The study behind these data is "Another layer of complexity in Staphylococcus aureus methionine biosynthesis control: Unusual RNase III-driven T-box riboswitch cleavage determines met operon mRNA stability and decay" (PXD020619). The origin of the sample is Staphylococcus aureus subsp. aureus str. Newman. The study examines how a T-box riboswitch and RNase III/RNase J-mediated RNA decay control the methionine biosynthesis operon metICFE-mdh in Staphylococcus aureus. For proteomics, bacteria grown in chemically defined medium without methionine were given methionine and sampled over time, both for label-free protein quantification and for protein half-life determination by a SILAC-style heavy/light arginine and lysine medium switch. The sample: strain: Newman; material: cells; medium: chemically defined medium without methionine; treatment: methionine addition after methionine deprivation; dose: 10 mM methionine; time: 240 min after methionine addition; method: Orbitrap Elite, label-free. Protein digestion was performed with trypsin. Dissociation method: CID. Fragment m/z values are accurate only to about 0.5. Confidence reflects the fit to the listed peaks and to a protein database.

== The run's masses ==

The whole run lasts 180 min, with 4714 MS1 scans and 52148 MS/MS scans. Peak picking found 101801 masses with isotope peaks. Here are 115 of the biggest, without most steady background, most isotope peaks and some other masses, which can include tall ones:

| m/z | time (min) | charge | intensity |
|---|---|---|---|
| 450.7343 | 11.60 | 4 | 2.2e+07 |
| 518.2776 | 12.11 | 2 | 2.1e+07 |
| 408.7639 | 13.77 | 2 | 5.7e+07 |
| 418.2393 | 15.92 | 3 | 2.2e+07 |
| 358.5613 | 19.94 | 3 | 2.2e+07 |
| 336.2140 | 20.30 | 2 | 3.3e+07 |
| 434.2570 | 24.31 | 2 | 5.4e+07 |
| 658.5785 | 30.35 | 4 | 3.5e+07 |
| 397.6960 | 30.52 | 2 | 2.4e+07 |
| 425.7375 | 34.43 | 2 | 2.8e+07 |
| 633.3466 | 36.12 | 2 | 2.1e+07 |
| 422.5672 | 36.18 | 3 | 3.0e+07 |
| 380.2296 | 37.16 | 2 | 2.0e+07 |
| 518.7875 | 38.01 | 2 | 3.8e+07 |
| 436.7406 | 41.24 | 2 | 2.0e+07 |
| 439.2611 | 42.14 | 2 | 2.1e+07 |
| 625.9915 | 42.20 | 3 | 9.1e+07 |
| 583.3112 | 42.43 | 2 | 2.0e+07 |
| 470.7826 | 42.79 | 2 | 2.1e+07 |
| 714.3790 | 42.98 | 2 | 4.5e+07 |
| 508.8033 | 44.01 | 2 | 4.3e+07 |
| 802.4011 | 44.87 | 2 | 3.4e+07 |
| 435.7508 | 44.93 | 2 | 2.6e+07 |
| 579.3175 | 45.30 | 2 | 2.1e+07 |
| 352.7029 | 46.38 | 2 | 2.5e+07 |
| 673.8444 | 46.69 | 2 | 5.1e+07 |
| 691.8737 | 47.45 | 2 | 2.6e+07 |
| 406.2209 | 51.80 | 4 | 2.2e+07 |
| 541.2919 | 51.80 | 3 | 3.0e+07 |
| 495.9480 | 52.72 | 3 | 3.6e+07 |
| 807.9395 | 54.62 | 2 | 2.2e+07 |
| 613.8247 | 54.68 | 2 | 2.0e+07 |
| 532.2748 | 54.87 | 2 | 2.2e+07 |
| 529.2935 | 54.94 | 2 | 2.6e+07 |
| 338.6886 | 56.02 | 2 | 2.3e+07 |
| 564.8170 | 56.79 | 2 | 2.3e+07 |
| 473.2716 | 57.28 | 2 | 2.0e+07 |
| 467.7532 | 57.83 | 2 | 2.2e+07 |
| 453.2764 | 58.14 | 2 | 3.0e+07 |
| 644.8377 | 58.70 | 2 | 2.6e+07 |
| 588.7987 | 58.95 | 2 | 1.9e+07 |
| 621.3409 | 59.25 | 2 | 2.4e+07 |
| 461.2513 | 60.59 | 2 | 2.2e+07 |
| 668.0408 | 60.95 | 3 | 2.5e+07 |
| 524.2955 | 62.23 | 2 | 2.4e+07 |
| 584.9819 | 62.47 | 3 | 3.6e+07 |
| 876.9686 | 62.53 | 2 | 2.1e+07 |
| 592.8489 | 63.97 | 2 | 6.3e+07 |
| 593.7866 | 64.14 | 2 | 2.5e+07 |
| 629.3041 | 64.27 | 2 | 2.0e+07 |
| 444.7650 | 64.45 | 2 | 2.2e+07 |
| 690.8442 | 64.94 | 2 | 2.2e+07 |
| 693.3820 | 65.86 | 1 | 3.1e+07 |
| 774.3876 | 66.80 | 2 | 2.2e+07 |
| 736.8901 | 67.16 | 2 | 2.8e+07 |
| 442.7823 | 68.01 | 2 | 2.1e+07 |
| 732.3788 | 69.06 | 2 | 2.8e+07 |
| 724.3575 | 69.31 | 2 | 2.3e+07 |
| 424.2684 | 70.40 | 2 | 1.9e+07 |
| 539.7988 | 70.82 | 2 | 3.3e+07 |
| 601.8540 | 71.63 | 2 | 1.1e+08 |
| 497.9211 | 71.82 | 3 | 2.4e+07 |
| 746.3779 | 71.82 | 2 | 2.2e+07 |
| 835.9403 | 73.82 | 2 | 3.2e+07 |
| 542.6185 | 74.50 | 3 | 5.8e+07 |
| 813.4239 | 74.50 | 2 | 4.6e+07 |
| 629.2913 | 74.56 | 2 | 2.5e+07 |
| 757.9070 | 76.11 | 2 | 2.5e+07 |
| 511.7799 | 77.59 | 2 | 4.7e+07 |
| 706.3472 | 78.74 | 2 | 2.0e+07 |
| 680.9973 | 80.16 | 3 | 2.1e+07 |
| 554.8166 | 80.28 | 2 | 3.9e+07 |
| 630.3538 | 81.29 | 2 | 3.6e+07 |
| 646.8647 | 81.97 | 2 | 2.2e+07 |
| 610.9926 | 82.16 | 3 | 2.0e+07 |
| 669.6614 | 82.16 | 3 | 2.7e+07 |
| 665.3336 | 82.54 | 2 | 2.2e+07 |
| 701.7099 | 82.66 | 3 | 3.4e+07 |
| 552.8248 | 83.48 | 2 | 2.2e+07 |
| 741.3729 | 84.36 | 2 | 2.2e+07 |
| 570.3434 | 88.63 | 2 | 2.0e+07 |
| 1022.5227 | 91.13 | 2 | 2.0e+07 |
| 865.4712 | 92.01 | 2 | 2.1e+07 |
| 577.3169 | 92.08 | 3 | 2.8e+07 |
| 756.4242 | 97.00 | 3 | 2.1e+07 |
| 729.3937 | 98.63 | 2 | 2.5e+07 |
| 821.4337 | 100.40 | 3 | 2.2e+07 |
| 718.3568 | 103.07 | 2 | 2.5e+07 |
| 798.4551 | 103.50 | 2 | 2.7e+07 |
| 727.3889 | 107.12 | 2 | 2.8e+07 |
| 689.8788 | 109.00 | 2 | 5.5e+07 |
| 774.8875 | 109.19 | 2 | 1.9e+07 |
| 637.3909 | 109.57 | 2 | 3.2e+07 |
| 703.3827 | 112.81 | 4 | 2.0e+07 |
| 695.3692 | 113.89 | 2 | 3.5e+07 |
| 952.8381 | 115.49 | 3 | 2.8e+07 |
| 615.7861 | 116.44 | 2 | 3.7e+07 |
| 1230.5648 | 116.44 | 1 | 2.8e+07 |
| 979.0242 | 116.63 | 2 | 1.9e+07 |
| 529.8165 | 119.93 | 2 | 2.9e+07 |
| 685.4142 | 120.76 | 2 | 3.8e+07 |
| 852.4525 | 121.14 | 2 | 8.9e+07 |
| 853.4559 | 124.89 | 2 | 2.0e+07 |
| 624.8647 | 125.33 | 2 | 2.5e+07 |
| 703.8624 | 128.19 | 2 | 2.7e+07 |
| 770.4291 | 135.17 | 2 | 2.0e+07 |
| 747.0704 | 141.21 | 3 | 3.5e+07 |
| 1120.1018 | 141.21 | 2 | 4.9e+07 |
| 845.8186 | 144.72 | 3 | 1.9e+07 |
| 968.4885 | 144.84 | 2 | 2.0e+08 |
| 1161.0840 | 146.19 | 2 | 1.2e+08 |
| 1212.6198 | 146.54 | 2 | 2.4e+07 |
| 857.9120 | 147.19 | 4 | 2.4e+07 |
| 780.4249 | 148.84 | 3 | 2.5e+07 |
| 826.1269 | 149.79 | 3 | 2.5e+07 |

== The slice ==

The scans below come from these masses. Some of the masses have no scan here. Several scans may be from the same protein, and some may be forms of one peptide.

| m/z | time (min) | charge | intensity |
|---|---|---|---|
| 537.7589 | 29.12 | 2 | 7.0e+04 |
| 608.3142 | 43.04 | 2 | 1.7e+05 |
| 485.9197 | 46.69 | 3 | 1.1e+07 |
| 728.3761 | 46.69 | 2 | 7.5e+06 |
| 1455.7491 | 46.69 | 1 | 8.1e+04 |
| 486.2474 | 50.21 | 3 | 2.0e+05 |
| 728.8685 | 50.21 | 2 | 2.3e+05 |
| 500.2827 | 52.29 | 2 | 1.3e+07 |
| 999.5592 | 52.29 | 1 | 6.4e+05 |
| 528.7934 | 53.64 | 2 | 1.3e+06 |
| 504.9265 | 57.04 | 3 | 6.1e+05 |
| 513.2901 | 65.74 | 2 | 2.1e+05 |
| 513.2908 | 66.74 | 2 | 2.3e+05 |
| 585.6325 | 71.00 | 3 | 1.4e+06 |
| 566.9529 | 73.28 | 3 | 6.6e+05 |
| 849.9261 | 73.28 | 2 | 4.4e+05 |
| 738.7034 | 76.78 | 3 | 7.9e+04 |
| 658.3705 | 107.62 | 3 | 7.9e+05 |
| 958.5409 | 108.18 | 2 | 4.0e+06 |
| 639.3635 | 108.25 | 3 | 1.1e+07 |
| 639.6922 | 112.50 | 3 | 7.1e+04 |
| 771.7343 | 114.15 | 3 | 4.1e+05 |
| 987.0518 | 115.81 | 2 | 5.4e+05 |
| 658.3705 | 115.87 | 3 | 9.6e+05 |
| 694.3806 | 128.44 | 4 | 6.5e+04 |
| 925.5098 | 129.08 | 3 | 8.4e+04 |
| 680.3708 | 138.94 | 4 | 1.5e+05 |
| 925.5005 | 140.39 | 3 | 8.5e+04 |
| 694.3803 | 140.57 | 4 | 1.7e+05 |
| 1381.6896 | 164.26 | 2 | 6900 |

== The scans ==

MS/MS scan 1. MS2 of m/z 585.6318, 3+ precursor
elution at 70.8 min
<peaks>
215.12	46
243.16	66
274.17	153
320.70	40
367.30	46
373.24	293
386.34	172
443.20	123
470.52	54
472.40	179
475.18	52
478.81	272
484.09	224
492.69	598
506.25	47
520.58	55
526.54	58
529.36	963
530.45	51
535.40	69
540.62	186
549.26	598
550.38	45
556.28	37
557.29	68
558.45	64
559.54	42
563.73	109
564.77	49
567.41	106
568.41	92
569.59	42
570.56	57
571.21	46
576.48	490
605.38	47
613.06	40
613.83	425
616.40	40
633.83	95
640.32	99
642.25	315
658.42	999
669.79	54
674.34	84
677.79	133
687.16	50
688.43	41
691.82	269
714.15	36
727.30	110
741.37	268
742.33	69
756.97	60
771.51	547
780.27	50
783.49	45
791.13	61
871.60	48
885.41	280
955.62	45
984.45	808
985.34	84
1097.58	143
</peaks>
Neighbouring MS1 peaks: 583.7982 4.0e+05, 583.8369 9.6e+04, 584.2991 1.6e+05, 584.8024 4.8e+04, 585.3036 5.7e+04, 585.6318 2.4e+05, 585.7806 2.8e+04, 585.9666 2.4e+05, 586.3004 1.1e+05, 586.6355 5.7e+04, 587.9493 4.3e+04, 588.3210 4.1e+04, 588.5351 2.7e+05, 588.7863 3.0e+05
Hits:
1. (+57.02)-GQFHENDVIEGVVVR	weak, 45%
2. GQFH(+57.02)ENDVIEGVVVR	very weak, 10%
Too few site-determining ions to place the modification firmly.
Protein: Small ribosomal subunit protein bS1 (rpsA, Q99U14), if the peptide is right
Fragments explained for the leading candidate:
mz,ion
215.12,a2
243.16,b2
274.17,y2
373.24,y3
386.34,y7++
443.20,b7++
472.40,y4
492.69,b8++
529.36,y5
530.45,y5 M+1
549.26,b9++
613.83,b10++
640.32,y6-H2O
642.25,b11++
658.42,y6
674.34,y12-H2O++
691.82,b12++
741.37,b13++
756.97,y13++
771.51,y7
791.13,b14++
885.41,b7
984.45,b8
985.34,b8 M+1
1097.58,b9

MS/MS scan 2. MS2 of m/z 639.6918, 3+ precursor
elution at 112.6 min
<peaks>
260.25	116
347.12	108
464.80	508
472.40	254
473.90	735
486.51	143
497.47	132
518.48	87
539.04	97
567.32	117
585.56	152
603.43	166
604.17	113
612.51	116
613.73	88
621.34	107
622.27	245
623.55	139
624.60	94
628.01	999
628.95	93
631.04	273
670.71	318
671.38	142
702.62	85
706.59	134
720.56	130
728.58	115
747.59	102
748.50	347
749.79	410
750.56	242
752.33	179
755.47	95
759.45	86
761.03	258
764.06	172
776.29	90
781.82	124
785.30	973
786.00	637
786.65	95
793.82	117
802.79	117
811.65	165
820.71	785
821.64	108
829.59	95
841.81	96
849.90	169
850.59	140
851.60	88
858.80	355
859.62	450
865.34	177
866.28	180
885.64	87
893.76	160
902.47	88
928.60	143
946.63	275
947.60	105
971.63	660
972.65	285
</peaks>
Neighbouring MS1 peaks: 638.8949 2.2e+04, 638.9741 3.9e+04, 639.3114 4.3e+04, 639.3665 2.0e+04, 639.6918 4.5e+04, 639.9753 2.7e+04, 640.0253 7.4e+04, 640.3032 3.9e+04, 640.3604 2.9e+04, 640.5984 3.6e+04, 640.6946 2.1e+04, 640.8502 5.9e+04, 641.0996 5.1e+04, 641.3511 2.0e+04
Hits:
1. ISLSIKDTLPTPFEN(+0.98)IK	strong, 95%
Protein: Small ribosomal subunit protein bS1 (rpsA, Q99U14)
Peaks accounted for:
mz,ion
260.25,y2
473.90,y8++
585.56,b11++
702.62,y12++
748.50,y6
802.79,y14++
820.71,b15-H2O++
829.59,b15++
858.80,b8 or y15++
946.63,y8
947.60,y8 M+1
971.63,b9
972.65,b9 M+1

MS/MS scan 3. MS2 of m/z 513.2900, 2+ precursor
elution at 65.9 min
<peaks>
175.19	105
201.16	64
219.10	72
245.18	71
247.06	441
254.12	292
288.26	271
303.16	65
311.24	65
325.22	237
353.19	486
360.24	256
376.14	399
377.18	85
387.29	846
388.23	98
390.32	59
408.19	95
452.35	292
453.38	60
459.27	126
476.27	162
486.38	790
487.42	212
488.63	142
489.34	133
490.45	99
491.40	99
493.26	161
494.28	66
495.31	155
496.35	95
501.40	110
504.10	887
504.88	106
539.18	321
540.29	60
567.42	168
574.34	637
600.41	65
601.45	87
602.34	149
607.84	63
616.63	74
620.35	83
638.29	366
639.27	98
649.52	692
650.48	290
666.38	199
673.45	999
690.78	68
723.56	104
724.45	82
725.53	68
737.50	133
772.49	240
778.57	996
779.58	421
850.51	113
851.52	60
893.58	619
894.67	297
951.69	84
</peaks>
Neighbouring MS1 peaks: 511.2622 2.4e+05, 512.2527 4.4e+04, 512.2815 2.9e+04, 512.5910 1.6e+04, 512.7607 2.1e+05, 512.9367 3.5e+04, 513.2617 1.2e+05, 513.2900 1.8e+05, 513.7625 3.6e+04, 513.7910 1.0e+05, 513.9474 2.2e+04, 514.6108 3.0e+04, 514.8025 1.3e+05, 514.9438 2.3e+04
Hits:
1. (+26.02)-GGLVVDVGQR	strong, 85%
Protein: Small ribosomal subunit protein bS1 (rpsA, Q99U14)
Peaks accounted for:
mz,ion
175.19,y1
254.12,b3
303.16,y2
325.22,a4
353.19,b4
360.24,y3
452.35,b5
453.38,b5 M+1
459.27,y4
504.10,precursor-H2O++
567.42,b6
574.34,y5
666.38,b7
673.45,y6
723.56,b8
772.49,y7
851.52,b9

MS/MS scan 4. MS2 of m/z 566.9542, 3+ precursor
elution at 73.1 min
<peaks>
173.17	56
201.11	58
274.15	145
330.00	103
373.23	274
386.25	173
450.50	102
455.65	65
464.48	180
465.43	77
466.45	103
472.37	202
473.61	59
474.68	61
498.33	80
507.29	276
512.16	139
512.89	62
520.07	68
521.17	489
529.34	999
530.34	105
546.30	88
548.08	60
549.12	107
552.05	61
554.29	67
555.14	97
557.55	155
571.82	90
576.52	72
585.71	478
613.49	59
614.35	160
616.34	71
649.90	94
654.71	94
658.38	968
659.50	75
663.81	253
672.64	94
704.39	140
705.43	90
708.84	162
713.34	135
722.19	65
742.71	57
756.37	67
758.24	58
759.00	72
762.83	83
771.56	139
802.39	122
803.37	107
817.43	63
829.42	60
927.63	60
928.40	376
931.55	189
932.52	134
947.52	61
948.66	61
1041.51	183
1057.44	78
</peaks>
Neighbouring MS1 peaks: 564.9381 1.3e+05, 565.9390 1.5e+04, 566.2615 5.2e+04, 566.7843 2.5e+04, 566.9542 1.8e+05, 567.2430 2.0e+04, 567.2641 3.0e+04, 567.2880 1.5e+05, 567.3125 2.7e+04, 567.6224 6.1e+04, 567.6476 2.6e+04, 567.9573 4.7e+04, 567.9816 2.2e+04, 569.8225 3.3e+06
Hits:
1. GQFHEN(+0.98)DVIEGVVVR	strong, 90%
2. GQ(+0.98)FHENDVIEGVVVR	very weak, 10%
Too few site-determining ions to place the modification firmly.
Protein: Small ribosomal subunit protein bS1 (rpsA, Q99U14)
Fragments explained for the leading candidate:
mz,ion
274.15,y2
330.00,y6++
373.23,y3
386.25,y7++
455.65,b8-H2O++
472.37,y4
521.17,b9++
529.34,y5
530.34,y5 M+1
585.71,b10++
614.35,b11++
658.38,y6
659.50,y6 M+1
663.81,b12++
704.39,b13-H2O++
713.34,b13++
762.83,b14++
771.56,y7
829.42,b7
928.40,b8
1041.51,b9

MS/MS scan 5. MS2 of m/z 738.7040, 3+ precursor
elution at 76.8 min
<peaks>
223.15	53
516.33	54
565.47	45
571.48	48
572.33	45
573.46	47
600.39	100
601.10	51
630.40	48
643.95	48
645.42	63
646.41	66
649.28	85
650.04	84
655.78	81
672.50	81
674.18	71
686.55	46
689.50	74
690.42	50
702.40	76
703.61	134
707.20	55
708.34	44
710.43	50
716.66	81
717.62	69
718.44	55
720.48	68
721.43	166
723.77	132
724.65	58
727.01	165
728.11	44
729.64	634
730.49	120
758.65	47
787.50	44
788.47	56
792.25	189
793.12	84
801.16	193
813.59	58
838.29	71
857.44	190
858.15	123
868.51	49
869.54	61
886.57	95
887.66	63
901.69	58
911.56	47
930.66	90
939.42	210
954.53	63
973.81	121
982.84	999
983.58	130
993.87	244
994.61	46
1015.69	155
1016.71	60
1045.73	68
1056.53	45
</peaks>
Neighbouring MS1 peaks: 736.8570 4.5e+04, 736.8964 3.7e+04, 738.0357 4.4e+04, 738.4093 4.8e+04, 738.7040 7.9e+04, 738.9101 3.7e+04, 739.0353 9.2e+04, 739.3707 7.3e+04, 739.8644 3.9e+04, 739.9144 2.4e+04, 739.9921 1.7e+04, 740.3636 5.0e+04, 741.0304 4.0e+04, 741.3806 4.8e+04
Hits:
1. SYSYLQEK(+57.02)LDNNEIIEAK	weak, 40%
2. SYSYLQE(+57.02)KLDNNEIIEAK	very weak, 25%
Too few site-determining ions to place the modification firmly.
Protein: Small ribosomal subunit protein bS1 (rpsA, Q99U14), if the peptide is right
Fragments explained for the leading candidate:
mz,ion
223.15,a2
573.46,y5
672.50,y11++
702.40,y6
801.16,y13++
857.44,y14++
930.66,y8 or y15-NH3++
939.42,y15++
982.84,y16++
1056.53,b8

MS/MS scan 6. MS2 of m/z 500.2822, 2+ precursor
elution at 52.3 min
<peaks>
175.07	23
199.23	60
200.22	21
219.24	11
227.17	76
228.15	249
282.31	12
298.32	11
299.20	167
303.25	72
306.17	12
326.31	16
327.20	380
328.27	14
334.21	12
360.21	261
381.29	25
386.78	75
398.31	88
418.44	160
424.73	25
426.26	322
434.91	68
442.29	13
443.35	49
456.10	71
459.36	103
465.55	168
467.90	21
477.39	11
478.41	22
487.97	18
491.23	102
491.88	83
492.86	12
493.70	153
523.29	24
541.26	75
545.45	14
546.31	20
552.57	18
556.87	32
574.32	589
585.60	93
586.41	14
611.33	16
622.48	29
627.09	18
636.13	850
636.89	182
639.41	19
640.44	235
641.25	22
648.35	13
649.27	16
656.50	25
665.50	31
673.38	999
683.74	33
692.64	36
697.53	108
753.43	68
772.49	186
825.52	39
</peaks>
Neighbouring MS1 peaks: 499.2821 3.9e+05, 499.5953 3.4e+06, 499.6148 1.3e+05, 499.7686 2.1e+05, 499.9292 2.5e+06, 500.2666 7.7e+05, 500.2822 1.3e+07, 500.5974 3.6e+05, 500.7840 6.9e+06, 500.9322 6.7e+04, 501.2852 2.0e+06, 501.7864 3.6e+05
Compared with scan 3, the neutral mass is about 26.02 Da lighter. Recurring here: that scan's y1, y2, y3, y4, y5, y6 and y7. Shifted by that mass: that scan's b3 to 228.15, b4 to 327.20, b5 to 426.26, b6 to 541.26, b7 to 640.44.
Hits:
1. GGLVVDVGQR	very strong, 99%
Protein: Small ribosomal subunit protein bS1 (rpsA, Q99U14)
Peaks accounted for:
mz,ion
175.07,y1
228.15,b3
299.20,a4
303.25,y2
327.20,b4
360.21,y3
386.78,y7++
398.31,a5
426.26,b5
443.35,y8++
459.36,y4
491.23,precursor-H2O++
523.29,b6-H2O
541.26,b6
574.32,y5
622.48,b7-H2O
640.44,b7
641.25,b7 M+1
673.38,y6
697.53,b8
772.49,y7
825.52,b9

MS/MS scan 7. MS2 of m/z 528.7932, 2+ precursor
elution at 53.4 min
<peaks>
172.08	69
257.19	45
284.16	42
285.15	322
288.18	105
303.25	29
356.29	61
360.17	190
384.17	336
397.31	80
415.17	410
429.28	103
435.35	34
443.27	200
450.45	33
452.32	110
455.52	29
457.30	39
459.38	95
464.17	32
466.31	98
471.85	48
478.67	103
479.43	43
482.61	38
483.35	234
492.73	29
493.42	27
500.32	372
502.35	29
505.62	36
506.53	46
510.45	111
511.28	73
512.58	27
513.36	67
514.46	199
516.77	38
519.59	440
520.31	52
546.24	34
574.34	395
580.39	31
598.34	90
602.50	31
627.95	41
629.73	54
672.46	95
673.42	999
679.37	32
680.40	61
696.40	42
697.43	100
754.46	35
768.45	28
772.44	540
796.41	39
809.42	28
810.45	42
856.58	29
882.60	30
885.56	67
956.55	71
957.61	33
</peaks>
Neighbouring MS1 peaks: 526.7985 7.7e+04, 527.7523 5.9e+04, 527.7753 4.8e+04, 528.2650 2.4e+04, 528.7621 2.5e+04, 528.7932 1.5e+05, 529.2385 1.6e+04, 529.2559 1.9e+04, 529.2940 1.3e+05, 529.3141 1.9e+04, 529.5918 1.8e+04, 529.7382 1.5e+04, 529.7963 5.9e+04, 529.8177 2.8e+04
Against scan 6, this peptide measures about 57.02 Da heavier. Recurring here: that scan's y2, y3, y4, y5, y6, y7 and y8++. Shifted by that mass: that scan's b3 to 285.15, b4 to 384.17, b5 to 483.35, b6 to 598.34, b7 to 697.43.
Hits:
1. (+57.02)-GGLVVDVGQR	weak, 60%
Protein: Small ribosomal subunit protein bS1 (rpsA, Q99U14), if the peptide is right
Peaks accounted for:
mz,ion
172.08,b2
257.19,a3
285.15,b3
303.25,y2
356.29,a4
360.17,y3
384.17,b4
443.27,y8++
459.38,y4
466.31,b5-NH3
471.85,y9++
483.35,b5
519.59,precursor-H2O++
574.34,y5
580.39,b6-H2O
598.34,b6
673.42,y6
679.37,b7-H2O
697.43,b7
772.44,y7
882.60,b9
885.56,y8

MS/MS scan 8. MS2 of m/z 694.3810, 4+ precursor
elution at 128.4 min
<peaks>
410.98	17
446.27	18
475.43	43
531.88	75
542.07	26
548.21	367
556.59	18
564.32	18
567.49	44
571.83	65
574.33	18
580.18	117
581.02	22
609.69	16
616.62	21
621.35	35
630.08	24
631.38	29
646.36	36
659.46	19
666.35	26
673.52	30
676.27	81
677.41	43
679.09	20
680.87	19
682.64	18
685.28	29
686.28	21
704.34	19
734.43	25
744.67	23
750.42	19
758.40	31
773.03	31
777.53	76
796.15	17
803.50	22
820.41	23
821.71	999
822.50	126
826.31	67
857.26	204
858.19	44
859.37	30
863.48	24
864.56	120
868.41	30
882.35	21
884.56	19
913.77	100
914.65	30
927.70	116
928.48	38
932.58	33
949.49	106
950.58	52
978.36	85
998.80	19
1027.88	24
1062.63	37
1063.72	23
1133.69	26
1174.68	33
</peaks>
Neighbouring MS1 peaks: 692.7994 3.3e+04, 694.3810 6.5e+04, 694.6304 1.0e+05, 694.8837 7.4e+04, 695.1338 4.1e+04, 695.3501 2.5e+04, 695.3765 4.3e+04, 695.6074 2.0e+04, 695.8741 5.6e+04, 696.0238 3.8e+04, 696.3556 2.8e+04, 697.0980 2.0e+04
Hits:
1. LANFGAFVEIAPGVQGLVH(+57.02)ISEIAHK	very weak, 20%
2. LANFGAFVEIAPGVQGLVHISEIAH(+57.02)K	very weak, 10%
Too few site-determining ions to place the modification firmly.
Protein: Small ribosomal subunit protein bS1 (rpsA, Q99U14), if the peptide is right
Fragments explained for the leading candidate:
mz,ion
548.21,y15+++
580.18,y5-NH3
581.02,y5-NH3 M+1
666.35,y6-H2O
744.67,y13++
773.03,y14++
803.50,b8-NH3
820.41,b8
821.71,y15++
857.26,y16++
864.56,y24+++
913.77,y17++
949.49,b9
950.58,b9 M+1
978.36,y18++
1062.63,b10
1063.72,b10 M+1
1133.69,b11

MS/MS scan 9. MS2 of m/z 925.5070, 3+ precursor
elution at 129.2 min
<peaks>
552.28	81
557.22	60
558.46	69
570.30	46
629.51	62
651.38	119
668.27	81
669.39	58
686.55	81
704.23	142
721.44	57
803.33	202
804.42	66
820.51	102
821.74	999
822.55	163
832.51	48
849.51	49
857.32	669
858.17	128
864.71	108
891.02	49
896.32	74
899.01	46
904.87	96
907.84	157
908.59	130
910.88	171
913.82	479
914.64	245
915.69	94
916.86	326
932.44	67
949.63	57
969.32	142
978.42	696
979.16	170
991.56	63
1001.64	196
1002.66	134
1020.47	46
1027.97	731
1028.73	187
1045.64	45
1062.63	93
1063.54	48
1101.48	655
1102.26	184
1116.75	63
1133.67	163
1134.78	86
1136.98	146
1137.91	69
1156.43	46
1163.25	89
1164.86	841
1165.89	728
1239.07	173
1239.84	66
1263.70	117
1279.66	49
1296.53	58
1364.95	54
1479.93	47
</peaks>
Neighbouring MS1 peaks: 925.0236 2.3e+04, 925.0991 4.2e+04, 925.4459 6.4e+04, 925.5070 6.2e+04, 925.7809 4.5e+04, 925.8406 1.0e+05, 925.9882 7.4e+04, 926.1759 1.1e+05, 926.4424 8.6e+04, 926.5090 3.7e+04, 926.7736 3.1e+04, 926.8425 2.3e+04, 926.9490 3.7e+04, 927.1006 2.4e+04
Hits:
1. LANFGAFVEIAPGVQGLVHISEIAH(+57.02)K	very weak, 20%
2. LANFGAFVEIAPGVQGLVH(+57.02)ISEIAHK	very weak, 15%
3. LANFGAFVEIAPGVQGLVHISE(+57.02)IAHK	very weak, 5%
Too few site-determining ions to place the modification firmly.
Protein: Small ribosomal subunit protein bS1 (rpsA, Q99U14), if the peptide is right
Fragments explained for the leading candidate:
mz,ion
557.22,b6-NH3
721.44,b7
803.33,b8-NH3
804.42,b8-NH3 M+1
820.51,b8
821.74,y15++
857.32,y16++
913.82,y17++
932.44,b9-NH3
949.63,b9
978.42,y18++
991.56,y8
1027.97,y19++
1045.64,b10-NH3
1062.63,b10
1063.54,b10 M+1
1101.48,y20++
1133.67,b11
1134.78,b11 M+1
1136.98,y21++
1164.86,y22++
1239.07,y23++

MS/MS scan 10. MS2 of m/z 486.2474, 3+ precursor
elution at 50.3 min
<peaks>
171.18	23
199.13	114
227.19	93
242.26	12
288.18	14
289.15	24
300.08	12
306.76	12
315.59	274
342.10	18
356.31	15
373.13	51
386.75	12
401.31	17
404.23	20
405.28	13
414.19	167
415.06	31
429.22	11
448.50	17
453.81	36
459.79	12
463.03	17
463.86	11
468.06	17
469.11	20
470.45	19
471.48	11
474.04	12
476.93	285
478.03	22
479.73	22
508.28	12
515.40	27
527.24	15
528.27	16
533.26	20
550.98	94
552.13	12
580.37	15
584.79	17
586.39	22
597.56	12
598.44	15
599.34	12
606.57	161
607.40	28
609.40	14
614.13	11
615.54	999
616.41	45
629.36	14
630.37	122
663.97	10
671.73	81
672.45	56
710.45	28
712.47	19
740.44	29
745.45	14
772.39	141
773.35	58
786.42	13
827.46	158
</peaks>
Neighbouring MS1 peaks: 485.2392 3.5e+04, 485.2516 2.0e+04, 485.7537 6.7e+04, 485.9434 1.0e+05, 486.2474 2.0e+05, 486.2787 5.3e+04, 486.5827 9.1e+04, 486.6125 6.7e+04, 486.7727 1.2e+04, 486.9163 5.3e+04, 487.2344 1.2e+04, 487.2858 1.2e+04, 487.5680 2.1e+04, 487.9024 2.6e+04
Hits:
1. IKVEELDPEN(+0.98)NR	strong, 90%
2. IKVEELDPENN(+0.98)R	very weak, 5%
Too few site-determining ions to place the modification firmly.
Protein: Small ribosomal subunit protein bS1 (rpsA, Q99U14)
Fragments explained for the leading candidate:
mz,ion
171.18,b3++
289.15,y2
315.59,y5++
373.13,y6++
404.23,y3
414.19,b7++
453.81,b8-H2O++
533.26,y4
630.37,y5
672.45,y11++
827.46,b7

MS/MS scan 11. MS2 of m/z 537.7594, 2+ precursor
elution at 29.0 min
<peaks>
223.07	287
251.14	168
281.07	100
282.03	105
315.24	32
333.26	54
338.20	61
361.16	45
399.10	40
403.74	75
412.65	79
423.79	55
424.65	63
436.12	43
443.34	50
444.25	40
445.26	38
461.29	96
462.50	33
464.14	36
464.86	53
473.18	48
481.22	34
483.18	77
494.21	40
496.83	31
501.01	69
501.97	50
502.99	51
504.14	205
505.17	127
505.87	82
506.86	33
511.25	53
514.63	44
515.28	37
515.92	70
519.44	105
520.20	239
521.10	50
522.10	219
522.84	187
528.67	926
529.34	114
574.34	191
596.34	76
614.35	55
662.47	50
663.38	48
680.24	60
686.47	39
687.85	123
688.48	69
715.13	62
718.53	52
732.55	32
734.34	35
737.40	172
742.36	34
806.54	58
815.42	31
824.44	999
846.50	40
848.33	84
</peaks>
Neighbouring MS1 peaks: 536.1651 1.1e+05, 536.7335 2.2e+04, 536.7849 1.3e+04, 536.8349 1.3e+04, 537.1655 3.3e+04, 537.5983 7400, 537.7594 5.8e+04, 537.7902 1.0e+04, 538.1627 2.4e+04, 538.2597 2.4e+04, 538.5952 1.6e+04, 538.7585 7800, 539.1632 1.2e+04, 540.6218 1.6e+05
Hits:
1. SYSYLQE(+57.02)K	weak, 60%
2. SYSYLQEK(+57.02)	very weak, 15%
Too few site-determining ions to place the modification firmly.
Protein: Small ribosomal subunit protein bS1 (rpsA, Q99U14), if the peptide is right
Fragments explained for the leading candidate:
mz,ion
223.07,a2
251.14,b2
315.24,y2-H2O
333.26,y2
338.20,b3
443.34,y3-H2O
461.29,y3
473.18,a4
483.18,b4-H2O
528.67,precursor-H2O++
574.34,y4
596.34,b5-H2O
614.35,b5
737.40,y5
742.36,b6
824.44,y6

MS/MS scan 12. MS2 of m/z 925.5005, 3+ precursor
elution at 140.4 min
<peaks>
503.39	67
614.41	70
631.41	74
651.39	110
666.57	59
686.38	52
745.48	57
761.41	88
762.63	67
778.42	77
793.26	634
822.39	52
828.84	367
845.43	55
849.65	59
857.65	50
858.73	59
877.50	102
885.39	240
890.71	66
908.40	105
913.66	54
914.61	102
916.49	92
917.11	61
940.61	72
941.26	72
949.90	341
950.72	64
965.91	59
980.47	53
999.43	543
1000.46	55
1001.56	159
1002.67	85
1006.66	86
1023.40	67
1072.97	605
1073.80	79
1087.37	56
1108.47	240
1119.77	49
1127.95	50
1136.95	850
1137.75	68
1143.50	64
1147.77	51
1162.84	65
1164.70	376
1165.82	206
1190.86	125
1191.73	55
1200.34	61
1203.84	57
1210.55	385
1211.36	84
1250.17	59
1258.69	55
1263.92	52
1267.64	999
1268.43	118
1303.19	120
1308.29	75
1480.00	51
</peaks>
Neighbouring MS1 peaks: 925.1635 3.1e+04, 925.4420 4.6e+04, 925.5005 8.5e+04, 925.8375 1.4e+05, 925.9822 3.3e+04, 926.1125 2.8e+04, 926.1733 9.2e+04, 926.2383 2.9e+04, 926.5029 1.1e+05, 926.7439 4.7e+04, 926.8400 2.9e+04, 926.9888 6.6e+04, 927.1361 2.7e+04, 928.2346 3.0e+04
Hits:
1. (+57.02)-LANFGAFVEIAPGVQGLVHISEIAHK	weak, 60%
Protein: Small ribosomal subunit protein bS1 (rpsA, Q99U14), if the peptide is right
Peaks accounted for:
mz,ion
503.39,b4
614.41,b6-NH3
631.41,b6
761.41,b7-NH3
778.42,b7
793.26,y15++
828.84,y16++
877.50,b8
885.39,y17++
916.49,y8-H2O
949.90,y18++
999.43,y19++
1006.66,b9
1072.97,y20++
1108.47,y21++
1119.77,b10
1136.95,y22++
1190.86,b11
1191.73,b11 M+1
1203.84,y11
1210.55,y23++
1267.64,y24++
1303.19,y25++

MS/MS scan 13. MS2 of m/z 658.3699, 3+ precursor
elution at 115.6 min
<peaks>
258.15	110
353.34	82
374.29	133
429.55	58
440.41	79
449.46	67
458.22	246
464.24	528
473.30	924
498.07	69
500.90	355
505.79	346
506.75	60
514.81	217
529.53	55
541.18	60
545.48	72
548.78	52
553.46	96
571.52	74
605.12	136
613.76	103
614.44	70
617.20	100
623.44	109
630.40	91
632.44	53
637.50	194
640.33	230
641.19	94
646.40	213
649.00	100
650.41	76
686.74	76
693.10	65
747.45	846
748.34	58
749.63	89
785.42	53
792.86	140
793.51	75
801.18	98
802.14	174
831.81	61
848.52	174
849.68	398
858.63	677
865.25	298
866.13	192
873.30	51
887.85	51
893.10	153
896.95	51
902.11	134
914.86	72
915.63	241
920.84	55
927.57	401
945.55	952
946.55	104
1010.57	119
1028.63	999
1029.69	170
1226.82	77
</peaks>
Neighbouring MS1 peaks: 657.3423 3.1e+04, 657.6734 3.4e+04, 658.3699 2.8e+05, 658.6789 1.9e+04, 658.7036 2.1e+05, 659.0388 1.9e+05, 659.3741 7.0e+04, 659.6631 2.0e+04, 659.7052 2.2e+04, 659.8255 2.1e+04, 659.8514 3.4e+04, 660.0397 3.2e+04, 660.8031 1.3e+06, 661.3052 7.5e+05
Hits:
1. (+57.02)-ISLSIKDTLPTPFENIK	strong, 85%
Protein: Small ribosomal subunit protein bS1 (rpsA, Q99U14)
Peaks accounted for:
mz,ion
258.15,b2
353.34,b3-H2O
374.29,y3
449.46,b8-H2O++
458.22,b4 or b8++
464.24,y8-H2O++
473.30,y8++
505.79,b9-H2O++
514.81,b9++
553.46,b5-H2O
605.12,b11-H2O++
613.76,b11++
632.44,y5-H2O
650.41,y5
693.10,y12-H2O++
747.45,y6
748.34,y6 M+1
749.63,y13-H2O++
802.14,y14++
848.52,y7
849.68,y15-H2O++
858.63,y15++
893.10,y16-H2O++
902.11,y16++
915.63,b8
945.55,y8
946.55,y8 M+1
1028.63,b9
1029.69,b9 M+1
1226.82,b11

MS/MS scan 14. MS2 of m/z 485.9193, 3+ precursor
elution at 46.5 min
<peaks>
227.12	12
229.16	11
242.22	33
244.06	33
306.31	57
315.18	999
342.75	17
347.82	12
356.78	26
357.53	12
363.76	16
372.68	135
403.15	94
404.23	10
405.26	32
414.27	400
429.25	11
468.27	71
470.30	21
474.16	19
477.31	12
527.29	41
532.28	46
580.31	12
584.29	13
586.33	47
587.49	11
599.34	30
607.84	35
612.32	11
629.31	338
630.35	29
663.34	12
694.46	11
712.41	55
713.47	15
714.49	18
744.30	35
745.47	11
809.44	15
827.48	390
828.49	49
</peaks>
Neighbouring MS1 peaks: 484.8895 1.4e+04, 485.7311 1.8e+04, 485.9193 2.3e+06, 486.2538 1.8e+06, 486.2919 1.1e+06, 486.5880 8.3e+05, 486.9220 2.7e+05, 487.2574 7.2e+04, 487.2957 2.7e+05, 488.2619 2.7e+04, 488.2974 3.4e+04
Against scan 10, the neutral mass is about 0.98 Da lighter. Recurring here: scan 10's b7, b7++, y5++ and y6++.
Hits:
1. IKVEELDPENNR	very strong, 99%
Protein: Small ribosomal subunit protein bS1 (rpsA, Q99U14)
Peaks accounted for:
mz,ion
242.22,b2
315.18,y5++
356.78,b6++
372.68,y6++
403.15,y3
404.23,y3 M+1
405.26,b7-H2O++
414.27,b7++
470.30,b4
527.29,b9++
532.28,y4
599.34,b5
607.84,y10++
629.31,y5
630.35,y5 M+1
712.41,b6
713.47,b6 M+1
744.30,y6
745.47,y6 M+1
827.48,b7
828.49,b7 M+1

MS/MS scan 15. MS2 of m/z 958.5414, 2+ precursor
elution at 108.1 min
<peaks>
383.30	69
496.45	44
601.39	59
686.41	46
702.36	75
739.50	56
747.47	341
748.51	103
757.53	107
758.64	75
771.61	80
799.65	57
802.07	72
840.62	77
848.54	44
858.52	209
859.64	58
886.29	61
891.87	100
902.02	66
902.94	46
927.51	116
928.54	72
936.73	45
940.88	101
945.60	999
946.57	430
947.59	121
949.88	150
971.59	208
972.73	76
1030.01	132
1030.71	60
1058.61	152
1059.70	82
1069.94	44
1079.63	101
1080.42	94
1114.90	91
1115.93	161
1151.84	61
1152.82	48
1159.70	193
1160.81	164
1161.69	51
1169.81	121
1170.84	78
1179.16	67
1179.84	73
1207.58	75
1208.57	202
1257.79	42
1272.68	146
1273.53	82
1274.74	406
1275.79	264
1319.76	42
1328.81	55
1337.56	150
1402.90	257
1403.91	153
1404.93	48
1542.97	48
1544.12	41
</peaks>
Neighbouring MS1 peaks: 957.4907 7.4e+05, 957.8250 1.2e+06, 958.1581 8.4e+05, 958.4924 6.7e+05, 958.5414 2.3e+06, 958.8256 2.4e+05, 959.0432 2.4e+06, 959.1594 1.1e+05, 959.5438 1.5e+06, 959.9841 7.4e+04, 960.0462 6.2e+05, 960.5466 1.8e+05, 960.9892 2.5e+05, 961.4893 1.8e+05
Relative to scan 13, the neutral mass is about 57.02 Da lighter. Recurring here: that scan's y6, y7, y8, y14++ and y16++. Moved by the same mass: that scan's b8 to 858.52, b9 to 971.59, b11 to 1169.81.
Hits:
1. ISLSIKDTLPTPFENIK	very strong, 99%
Protein: Small ribosomal subunit protein bS1 (rpsA, Q99U14)
Peaks accounted for:
mz,ion
383.30,b4-H2O
496.45,b5-H2O
739.50,b7-H2O
747.47,y6
748.51,y6 M+1
757.53,b7
802.07,y14++
840.62,b8-H2O
848.54,y7
858.52,b8
859.64,b8 M+1
902.02,y16++
927.51,y8-H2O
945.60,y8
946.57,y8 M+1
949.88,precursor-H2O++
971.59,b9
972.73,b9 M+1
1058.61,y9
1059.70,y9 M+1
1151.84,b11-H2O
1159.70,y10
1160.81,y10 M+1
1169.81,b11
1170.84,b11 M+1
1257.79,y11-NH3
1274.74,y11
1275.79,y11 M+1
1402.90,y12
1403.91,y12 M+1
1542.97,b14
1544.12,b14 M+1

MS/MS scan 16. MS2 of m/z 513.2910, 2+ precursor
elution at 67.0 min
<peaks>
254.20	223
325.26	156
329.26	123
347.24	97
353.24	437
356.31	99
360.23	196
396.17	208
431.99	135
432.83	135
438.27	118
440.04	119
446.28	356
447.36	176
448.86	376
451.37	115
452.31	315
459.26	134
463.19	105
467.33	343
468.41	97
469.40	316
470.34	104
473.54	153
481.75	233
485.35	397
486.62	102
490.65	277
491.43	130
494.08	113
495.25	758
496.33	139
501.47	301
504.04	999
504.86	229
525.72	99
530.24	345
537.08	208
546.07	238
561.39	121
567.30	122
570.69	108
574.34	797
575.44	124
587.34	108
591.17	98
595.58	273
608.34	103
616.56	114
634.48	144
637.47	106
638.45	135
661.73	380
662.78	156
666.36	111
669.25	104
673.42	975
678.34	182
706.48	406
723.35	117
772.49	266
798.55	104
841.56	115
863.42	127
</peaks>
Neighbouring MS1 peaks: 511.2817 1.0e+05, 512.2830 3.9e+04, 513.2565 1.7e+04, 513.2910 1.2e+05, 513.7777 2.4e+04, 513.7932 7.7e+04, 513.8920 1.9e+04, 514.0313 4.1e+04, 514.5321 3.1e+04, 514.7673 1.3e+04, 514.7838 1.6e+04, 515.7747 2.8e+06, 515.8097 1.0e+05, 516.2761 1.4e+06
Same precursor as scan 3. Recurring here: scan 3's b6, b7, b8, y3, y4, y5, y6 and y7.
Hits:
1. (+26.02)-GGLVVDVGQR	strong, 85%
Protein: Small ribosomal subunit protein bS1 (rpsA, Q99U14)
Peaks accounted for:
mz,ion
254.20,b3
325.26,a4
353.24,b4
360.23,y3
452.31,b5
459.26,y4
504.04,precursor-H2O++
567.30,b6
574.34,y5
575.44,y5 M+1
666.36,b7
673.42,y6
723.35,b8
772.49,y7

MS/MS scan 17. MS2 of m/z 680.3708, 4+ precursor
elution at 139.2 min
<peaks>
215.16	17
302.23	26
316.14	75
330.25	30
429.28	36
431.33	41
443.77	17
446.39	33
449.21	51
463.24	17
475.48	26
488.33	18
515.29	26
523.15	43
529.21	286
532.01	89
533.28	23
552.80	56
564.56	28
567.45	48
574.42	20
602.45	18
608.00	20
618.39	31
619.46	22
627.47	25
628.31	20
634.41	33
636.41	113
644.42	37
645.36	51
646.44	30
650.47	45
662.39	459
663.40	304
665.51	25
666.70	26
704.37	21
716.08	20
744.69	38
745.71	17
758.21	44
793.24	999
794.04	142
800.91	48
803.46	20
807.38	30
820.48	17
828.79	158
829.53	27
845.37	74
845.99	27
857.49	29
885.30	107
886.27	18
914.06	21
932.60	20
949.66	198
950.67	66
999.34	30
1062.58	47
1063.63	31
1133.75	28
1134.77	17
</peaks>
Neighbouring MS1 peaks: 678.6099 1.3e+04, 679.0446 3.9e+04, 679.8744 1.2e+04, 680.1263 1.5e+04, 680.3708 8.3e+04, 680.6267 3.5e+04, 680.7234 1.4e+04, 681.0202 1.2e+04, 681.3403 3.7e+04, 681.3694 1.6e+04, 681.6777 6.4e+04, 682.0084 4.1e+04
Hits:
1. LANFGAFVEIAPGVQ(+0.98)GLVHISEIAHK	strong, 85%
Protein: Small ribosomal subunit protein bS1 (rpsA, Q99U14)
Peaks accounted for:
mz,ion
429.28,b4-NH3
446.39,b4
529.21,y15+++
532.01,b10++
644.42,b13++
704.37,b7-NH3
793.24,y15++
803.46,b8-NH3
820.48,b8
828.79,y16++
885.30,y17++
949.66,b9
950.67,b9 M+1
1062.58,b10
1063.63,b10 M+1
1133.75,b11
1134.77,b11 M+1

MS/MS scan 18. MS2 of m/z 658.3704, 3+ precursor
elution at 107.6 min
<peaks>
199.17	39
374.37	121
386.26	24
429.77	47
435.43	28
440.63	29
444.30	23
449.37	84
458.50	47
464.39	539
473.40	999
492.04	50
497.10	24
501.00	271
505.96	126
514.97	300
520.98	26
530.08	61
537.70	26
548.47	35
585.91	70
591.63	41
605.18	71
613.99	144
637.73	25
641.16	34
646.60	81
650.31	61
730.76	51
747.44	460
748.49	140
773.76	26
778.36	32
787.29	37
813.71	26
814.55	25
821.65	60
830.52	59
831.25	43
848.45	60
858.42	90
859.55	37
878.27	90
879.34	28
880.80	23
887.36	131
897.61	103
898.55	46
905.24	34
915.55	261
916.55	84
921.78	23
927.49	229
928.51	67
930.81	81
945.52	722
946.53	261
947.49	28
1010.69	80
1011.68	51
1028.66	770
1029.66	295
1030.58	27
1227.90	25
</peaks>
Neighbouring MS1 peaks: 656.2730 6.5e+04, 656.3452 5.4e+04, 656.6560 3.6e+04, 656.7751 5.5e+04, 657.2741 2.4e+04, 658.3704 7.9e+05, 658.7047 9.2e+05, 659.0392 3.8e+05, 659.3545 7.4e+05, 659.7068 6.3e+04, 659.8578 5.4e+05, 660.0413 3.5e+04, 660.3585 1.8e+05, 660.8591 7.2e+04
The same precursor as scan 13, but 8 min earlier. A modification may sit on another residue here, which would move the fragments between the two sites. The peaks in common include scan 13's b9, b9++, b11++, y5, y6, y7, y8 and y8++.
Hits:
1. ISLSIK(+57.02)DTLPTPFENIK	weak, 55%
2. ISLSIKD(+57.02)TLPTPFENIK	very weak, 10%
Too few site-determining ions to place the modification firmly.
Protein: Small ribosomal subunit protein bS1 (rpsA, Q99U14), if the peptide is right
Fragments explained for the leading candidate:
mz,ion
374.37,y3 or y6++
449.37,b8-H2O++
458.50,b8++
464.39,y8-H2O++
473.40,y8++
505.96,b9-H2O++
514.97,b9++
613.99,b11++
650.31,y5
747.44,y6
748.49,y6 M+1
848.45,y7
887.36,y15++
897.61,b8-H2O
915.55,b8
916.55,b8 M+1
927.49,y8-H2O
930.81,y16++
945.52,y8
946.53,y8 M+1
1010.69,b9-H2O
1011.68,b9-H2O M+1
1028.66,b9
1029.66,b9 M+1

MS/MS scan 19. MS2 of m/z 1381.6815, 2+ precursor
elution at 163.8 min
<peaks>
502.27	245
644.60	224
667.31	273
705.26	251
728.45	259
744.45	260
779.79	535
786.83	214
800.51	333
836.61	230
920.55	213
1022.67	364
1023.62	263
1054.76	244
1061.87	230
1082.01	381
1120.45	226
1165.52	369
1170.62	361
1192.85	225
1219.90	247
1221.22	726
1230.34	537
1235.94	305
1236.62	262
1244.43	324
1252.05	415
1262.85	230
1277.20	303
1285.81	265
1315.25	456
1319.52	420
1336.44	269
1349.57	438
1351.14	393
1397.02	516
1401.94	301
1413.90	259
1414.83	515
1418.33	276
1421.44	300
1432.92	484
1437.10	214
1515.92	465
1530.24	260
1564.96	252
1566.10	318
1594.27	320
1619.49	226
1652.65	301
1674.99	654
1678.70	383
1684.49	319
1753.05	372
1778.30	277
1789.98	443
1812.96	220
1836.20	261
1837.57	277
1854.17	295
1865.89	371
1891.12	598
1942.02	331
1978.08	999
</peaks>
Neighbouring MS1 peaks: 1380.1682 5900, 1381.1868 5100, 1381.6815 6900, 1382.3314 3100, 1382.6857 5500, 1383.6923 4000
Hits:
1. GFVPASLISTDFIEDFSVFDGQ(+0.98)TIR	weak, 50%
Protein: Small ribosomal subunit protein bS1 (rpsA, Q99U14), if the peptide is right
Peaks accounted for:
mz,ion
644.60,a7
1023.62,y9
1170.62,y10
1230.34,y22++
1285.81,y11
1414.83,y12
1564.96,a15
1674.99,y14
1789.98,y15
1891.12,y16
1978.08,y17

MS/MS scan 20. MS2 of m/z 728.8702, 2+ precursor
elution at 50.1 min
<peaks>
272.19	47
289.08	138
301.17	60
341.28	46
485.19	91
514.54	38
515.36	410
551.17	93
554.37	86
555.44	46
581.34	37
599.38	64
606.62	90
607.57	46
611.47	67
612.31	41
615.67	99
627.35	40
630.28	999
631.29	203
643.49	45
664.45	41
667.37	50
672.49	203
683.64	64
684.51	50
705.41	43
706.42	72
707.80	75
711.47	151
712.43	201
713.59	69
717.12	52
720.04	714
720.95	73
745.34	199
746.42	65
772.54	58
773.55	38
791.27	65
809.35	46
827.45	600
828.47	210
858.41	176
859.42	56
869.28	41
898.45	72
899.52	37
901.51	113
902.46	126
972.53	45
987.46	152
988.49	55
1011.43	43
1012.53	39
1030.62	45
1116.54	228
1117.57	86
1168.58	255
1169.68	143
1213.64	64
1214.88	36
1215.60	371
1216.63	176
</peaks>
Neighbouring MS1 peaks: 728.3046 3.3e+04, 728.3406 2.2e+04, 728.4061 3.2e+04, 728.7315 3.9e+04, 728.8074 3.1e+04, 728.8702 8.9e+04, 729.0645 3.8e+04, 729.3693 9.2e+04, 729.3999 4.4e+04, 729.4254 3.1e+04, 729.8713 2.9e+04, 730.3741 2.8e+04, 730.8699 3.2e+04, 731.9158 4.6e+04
The same neutral mass as scan 10, at another charge and at about the same time. The peaks in common include that scan's b7, y2, y5 and y11++.
Hits:
1. IKVEELDPEN(+0.98)NR	very strong, 98%
Protein: Small ribosomal subunit protein bS1 (rpsA, Q99U14)
Peaks accounted for:
mz,ion
272.19,y2-NH3
289.08,y2
341.28,b3
485.19,y8-H2O++
581.34,b5-H2O
599.38,b5
630.28,y5
631.29,y5 M+1
672.49,y11++
712.43,b6
713.59,b6 M+1
720.04,precursor-H2O++
745.34,y6
746.42,y6 M+1
809.35,b7-H2O
827.45,b7
828.47,b7 M+1
858.41,y7
859.42,y7 M+1
987.46,y8
988.49,y8 M+1
1116.54,y9
1117.57,y9 M+1
1168.58,b10
1169.68,b10 M+1
1215.60,y10
1216.63,y10 M+1

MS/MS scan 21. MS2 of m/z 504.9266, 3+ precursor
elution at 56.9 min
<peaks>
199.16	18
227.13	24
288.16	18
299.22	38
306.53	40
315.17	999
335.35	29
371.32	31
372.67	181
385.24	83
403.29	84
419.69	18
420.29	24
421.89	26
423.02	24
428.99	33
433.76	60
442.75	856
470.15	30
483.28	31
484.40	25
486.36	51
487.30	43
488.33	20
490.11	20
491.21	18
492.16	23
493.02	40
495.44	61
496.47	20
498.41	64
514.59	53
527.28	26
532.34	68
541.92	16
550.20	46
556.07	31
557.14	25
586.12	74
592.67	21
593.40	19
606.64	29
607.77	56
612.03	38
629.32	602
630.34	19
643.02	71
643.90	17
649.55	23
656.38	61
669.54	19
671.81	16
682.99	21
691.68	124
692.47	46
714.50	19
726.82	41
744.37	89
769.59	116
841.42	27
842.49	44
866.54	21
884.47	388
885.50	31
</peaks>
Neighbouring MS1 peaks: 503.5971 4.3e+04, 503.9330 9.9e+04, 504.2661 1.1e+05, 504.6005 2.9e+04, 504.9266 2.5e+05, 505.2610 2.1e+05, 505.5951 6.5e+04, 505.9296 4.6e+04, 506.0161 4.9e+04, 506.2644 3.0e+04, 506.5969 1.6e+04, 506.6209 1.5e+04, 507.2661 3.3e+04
Compared with scan 14, the neutral mass is about 57.02 Da heavier. The peaks in common include scan 14's y3, y4, y5, y5++, y6 and y6++. Moved by the same mass: that scan's b2 to 299.22, b4 to 527.28, b5 to 656.38, b6 to 769.59, b7 to 884.47.
Hits:
1. (+57.02)-IKVEELDPENNR	moderate, 80%
2. IK(+57.02)VEELDPENNR	very weak, 5%
Too few site-determining ions to place the modification firmly.
Protein: Small ribosomal subunit protein bS1 (rpsA, Q99U14)
Fragments explained for the leading candidate:
mz,ion
299.22,b2
315.17,y5++
372.67,y6++
385.24,b6++ or y3-H2O
403.29,y3
442.75,b7++
527.28,b4
532.34,y4
629.32,y5
630.34,y5 M+1
656.38,b5
744.37,y6
769.59,b6
866.54,b7-H2O
884.47,b7
885.50,b7 M+1

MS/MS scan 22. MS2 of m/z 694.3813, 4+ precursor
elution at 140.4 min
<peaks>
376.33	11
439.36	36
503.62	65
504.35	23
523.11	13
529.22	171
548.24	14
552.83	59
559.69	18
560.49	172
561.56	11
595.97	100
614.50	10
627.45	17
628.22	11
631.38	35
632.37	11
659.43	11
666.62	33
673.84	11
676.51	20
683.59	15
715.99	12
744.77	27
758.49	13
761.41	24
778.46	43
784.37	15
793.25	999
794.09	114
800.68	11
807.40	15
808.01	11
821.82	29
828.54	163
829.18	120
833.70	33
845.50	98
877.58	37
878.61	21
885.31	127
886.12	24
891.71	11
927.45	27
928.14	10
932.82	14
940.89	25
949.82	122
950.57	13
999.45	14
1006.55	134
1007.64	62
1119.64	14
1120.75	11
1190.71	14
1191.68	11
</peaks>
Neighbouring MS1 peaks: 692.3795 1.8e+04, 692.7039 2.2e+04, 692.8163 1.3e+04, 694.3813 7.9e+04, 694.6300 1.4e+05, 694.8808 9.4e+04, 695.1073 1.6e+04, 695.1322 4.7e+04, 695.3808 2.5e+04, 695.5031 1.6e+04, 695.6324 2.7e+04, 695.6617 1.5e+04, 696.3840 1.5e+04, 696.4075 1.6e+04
Compared with scan 17, the neutral mass is about 56.04 Da heavier. Shared peaks include that scan's y15++, y15+++, y16++ and y17++.
Hits:
1. (+57.02)-LANFGAFVEIAPGVQGLVHISEIAHK	moderate, 70%
Protein: Small ribosomal subunit protein bS1 (rpsA, Q99U14), if the peptide is right
Peaks accounted for:
mz,ion
439.36,b8++
529.22,y15+++
552.83,y16+++
560.49,b5 or b10++
595.97,b11++
631.38,b6
632.37,b6 M+1
744.77,y14++
761.41,b7-NH3
778.46,b7
793.25,y15++
828.54,y16++
845.50,y24+++
877.58,b8
878.61,b8 M+1
885.31,y17++
949.82,y18++
1006.55,b9
1007.64,b9 M+1

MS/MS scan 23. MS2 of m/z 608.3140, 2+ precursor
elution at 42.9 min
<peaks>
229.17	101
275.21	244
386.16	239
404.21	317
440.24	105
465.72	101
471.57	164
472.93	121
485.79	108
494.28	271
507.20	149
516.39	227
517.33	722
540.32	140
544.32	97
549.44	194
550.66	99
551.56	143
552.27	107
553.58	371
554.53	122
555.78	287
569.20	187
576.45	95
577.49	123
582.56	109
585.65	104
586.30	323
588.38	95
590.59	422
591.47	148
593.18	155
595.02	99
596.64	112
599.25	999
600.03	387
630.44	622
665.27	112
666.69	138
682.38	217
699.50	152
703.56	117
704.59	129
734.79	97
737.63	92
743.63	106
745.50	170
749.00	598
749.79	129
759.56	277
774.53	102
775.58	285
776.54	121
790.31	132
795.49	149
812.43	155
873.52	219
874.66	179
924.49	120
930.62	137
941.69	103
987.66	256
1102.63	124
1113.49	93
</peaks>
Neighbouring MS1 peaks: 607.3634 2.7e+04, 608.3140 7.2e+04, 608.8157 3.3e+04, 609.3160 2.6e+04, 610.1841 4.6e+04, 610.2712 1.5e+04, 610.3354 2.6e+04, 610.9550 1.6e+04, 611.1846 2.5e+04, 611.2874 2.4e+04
Hits: no peptide assigned

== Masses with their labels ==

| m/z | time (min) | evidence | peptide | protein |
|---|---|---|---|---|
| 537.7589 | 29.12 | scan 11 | SYSYLQE(+57.02)K (uncertain) | rpsA, if the peptide is right |
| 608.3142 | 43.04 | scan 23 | unknown | - |
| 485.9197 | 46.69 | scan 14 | IKVEELDPENNR | rpsA |
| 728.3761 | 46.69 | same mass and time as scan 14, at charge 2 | IKVEELDPENNR | rpsA |
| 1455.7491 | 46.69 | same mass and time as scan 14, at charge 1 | IKVEELDPENNR | rpsA |
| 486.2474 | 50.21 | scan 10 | IKVEELDPEN(+0.98)NR (site uncertain) | rpsA |
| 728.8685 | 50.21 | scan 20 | IKVEELDPEN(+0.98)NR | rpsA |
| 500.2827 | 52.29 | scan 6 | GGLVVDVGQR | rpsA |
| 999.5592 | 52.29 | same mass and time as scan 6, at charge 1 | GGLVVDVGQR | rpsA |
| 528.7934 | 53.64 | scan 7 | (+57.02)-GGLVVDVGQR (uncertain) | rpsA, if the peptide is right |
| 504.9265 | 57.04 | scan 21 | (+57.02)-IKVEELDPENNR (site uncertain) | rpsA |
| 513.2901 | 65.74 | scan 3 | (+26.02)-GGLVVDVGQR | rpsA |
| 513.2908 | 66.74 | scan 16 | (+26.02)-GGLVVDVGQR | rpsA |
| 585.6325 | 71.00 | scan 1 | (+57.02)-GQFHENDVIEGVVVR (only a guess) | rpsA, if the peptide is right |
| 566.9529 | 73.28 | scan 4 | GQFHEN(+0.98)DVIEGVVVR (site uncertain) | rpsA |
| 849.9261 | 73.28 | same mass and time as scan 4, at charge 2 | GQFHEN(+0.98)DVIEGVVVR (site uncertain) | rpsA |
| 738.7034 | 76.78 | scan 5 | SYSYLQEK(+57.02)LDNNEIIEAK (only a guess) | rpsA, if the peptide is right |
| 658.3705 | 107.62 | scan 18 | ISLSIK(+57.02)DTLPTPFENIK (uncertain) | rpsA, if the peptide is right |
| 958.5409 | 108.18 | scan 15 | ISLSIKDTLPTPFENIK | rpsA |
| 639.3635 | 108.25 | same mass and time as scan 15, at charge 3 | ISLSIKDTLPTPFENIK | rpsA |
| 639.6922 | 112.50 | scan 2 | ISLSIKDTLPTPFEN(+0.98)IK | rpsA |
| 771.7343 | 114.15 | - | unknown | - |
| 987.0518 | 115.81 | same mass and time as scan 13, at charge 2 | (+57.02)-ISLSIKDTLPTPFENIK | rpsA |
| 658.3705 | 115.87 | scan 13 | (+57.02)-ISLSIKDTLPTPFENIK | rpsA |
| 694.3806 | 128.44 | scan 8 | LANFGAFVEIAPGVQGLVH(+57.02)ISEIAHK (only a guess) | rpsA, if the peptide is right |
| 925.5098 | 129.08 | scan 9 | LANFGAFVEIAPGVQGLVHISEIAH(+57.02)K (only a guess) | rpsA, if the peptide is right |
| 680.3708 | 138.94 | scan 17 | LANFGAFVEIAPGVQ(+0.98)GLVHISEIAHK | rpsA |
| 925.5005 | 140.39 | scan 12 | (+57.02)-LANFGAFVEIAPGVQGLVHISEIAHK (uncertain) | rpsA, if the peptide is right |
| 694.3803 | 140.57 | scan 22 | (+57.02)-LANFGAFVEIAPGVQGLVHISEIAHK (uncertain) | rpsA, if the peptide is right |
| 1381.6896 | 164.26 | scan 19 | GFVPASLISTDFIEDFSVFDGQ(+0.98)TIR (uncertain) | rpsA, if the peptide is right |

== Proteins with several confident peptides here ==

- Scans 2, 3, 4, 6, 10, 13, 14, 15, 16, 17, 20 and 21: 5 peptides of Small ribosomal subunit protein bS1 (rpsA, Q99U14). These scans cover residues 121-130, 156-167 and 257-314 of its 391 residues. Scans 1, 5, 7, 8, 9, 11, 12, 18, 19 and 22 may belong here too.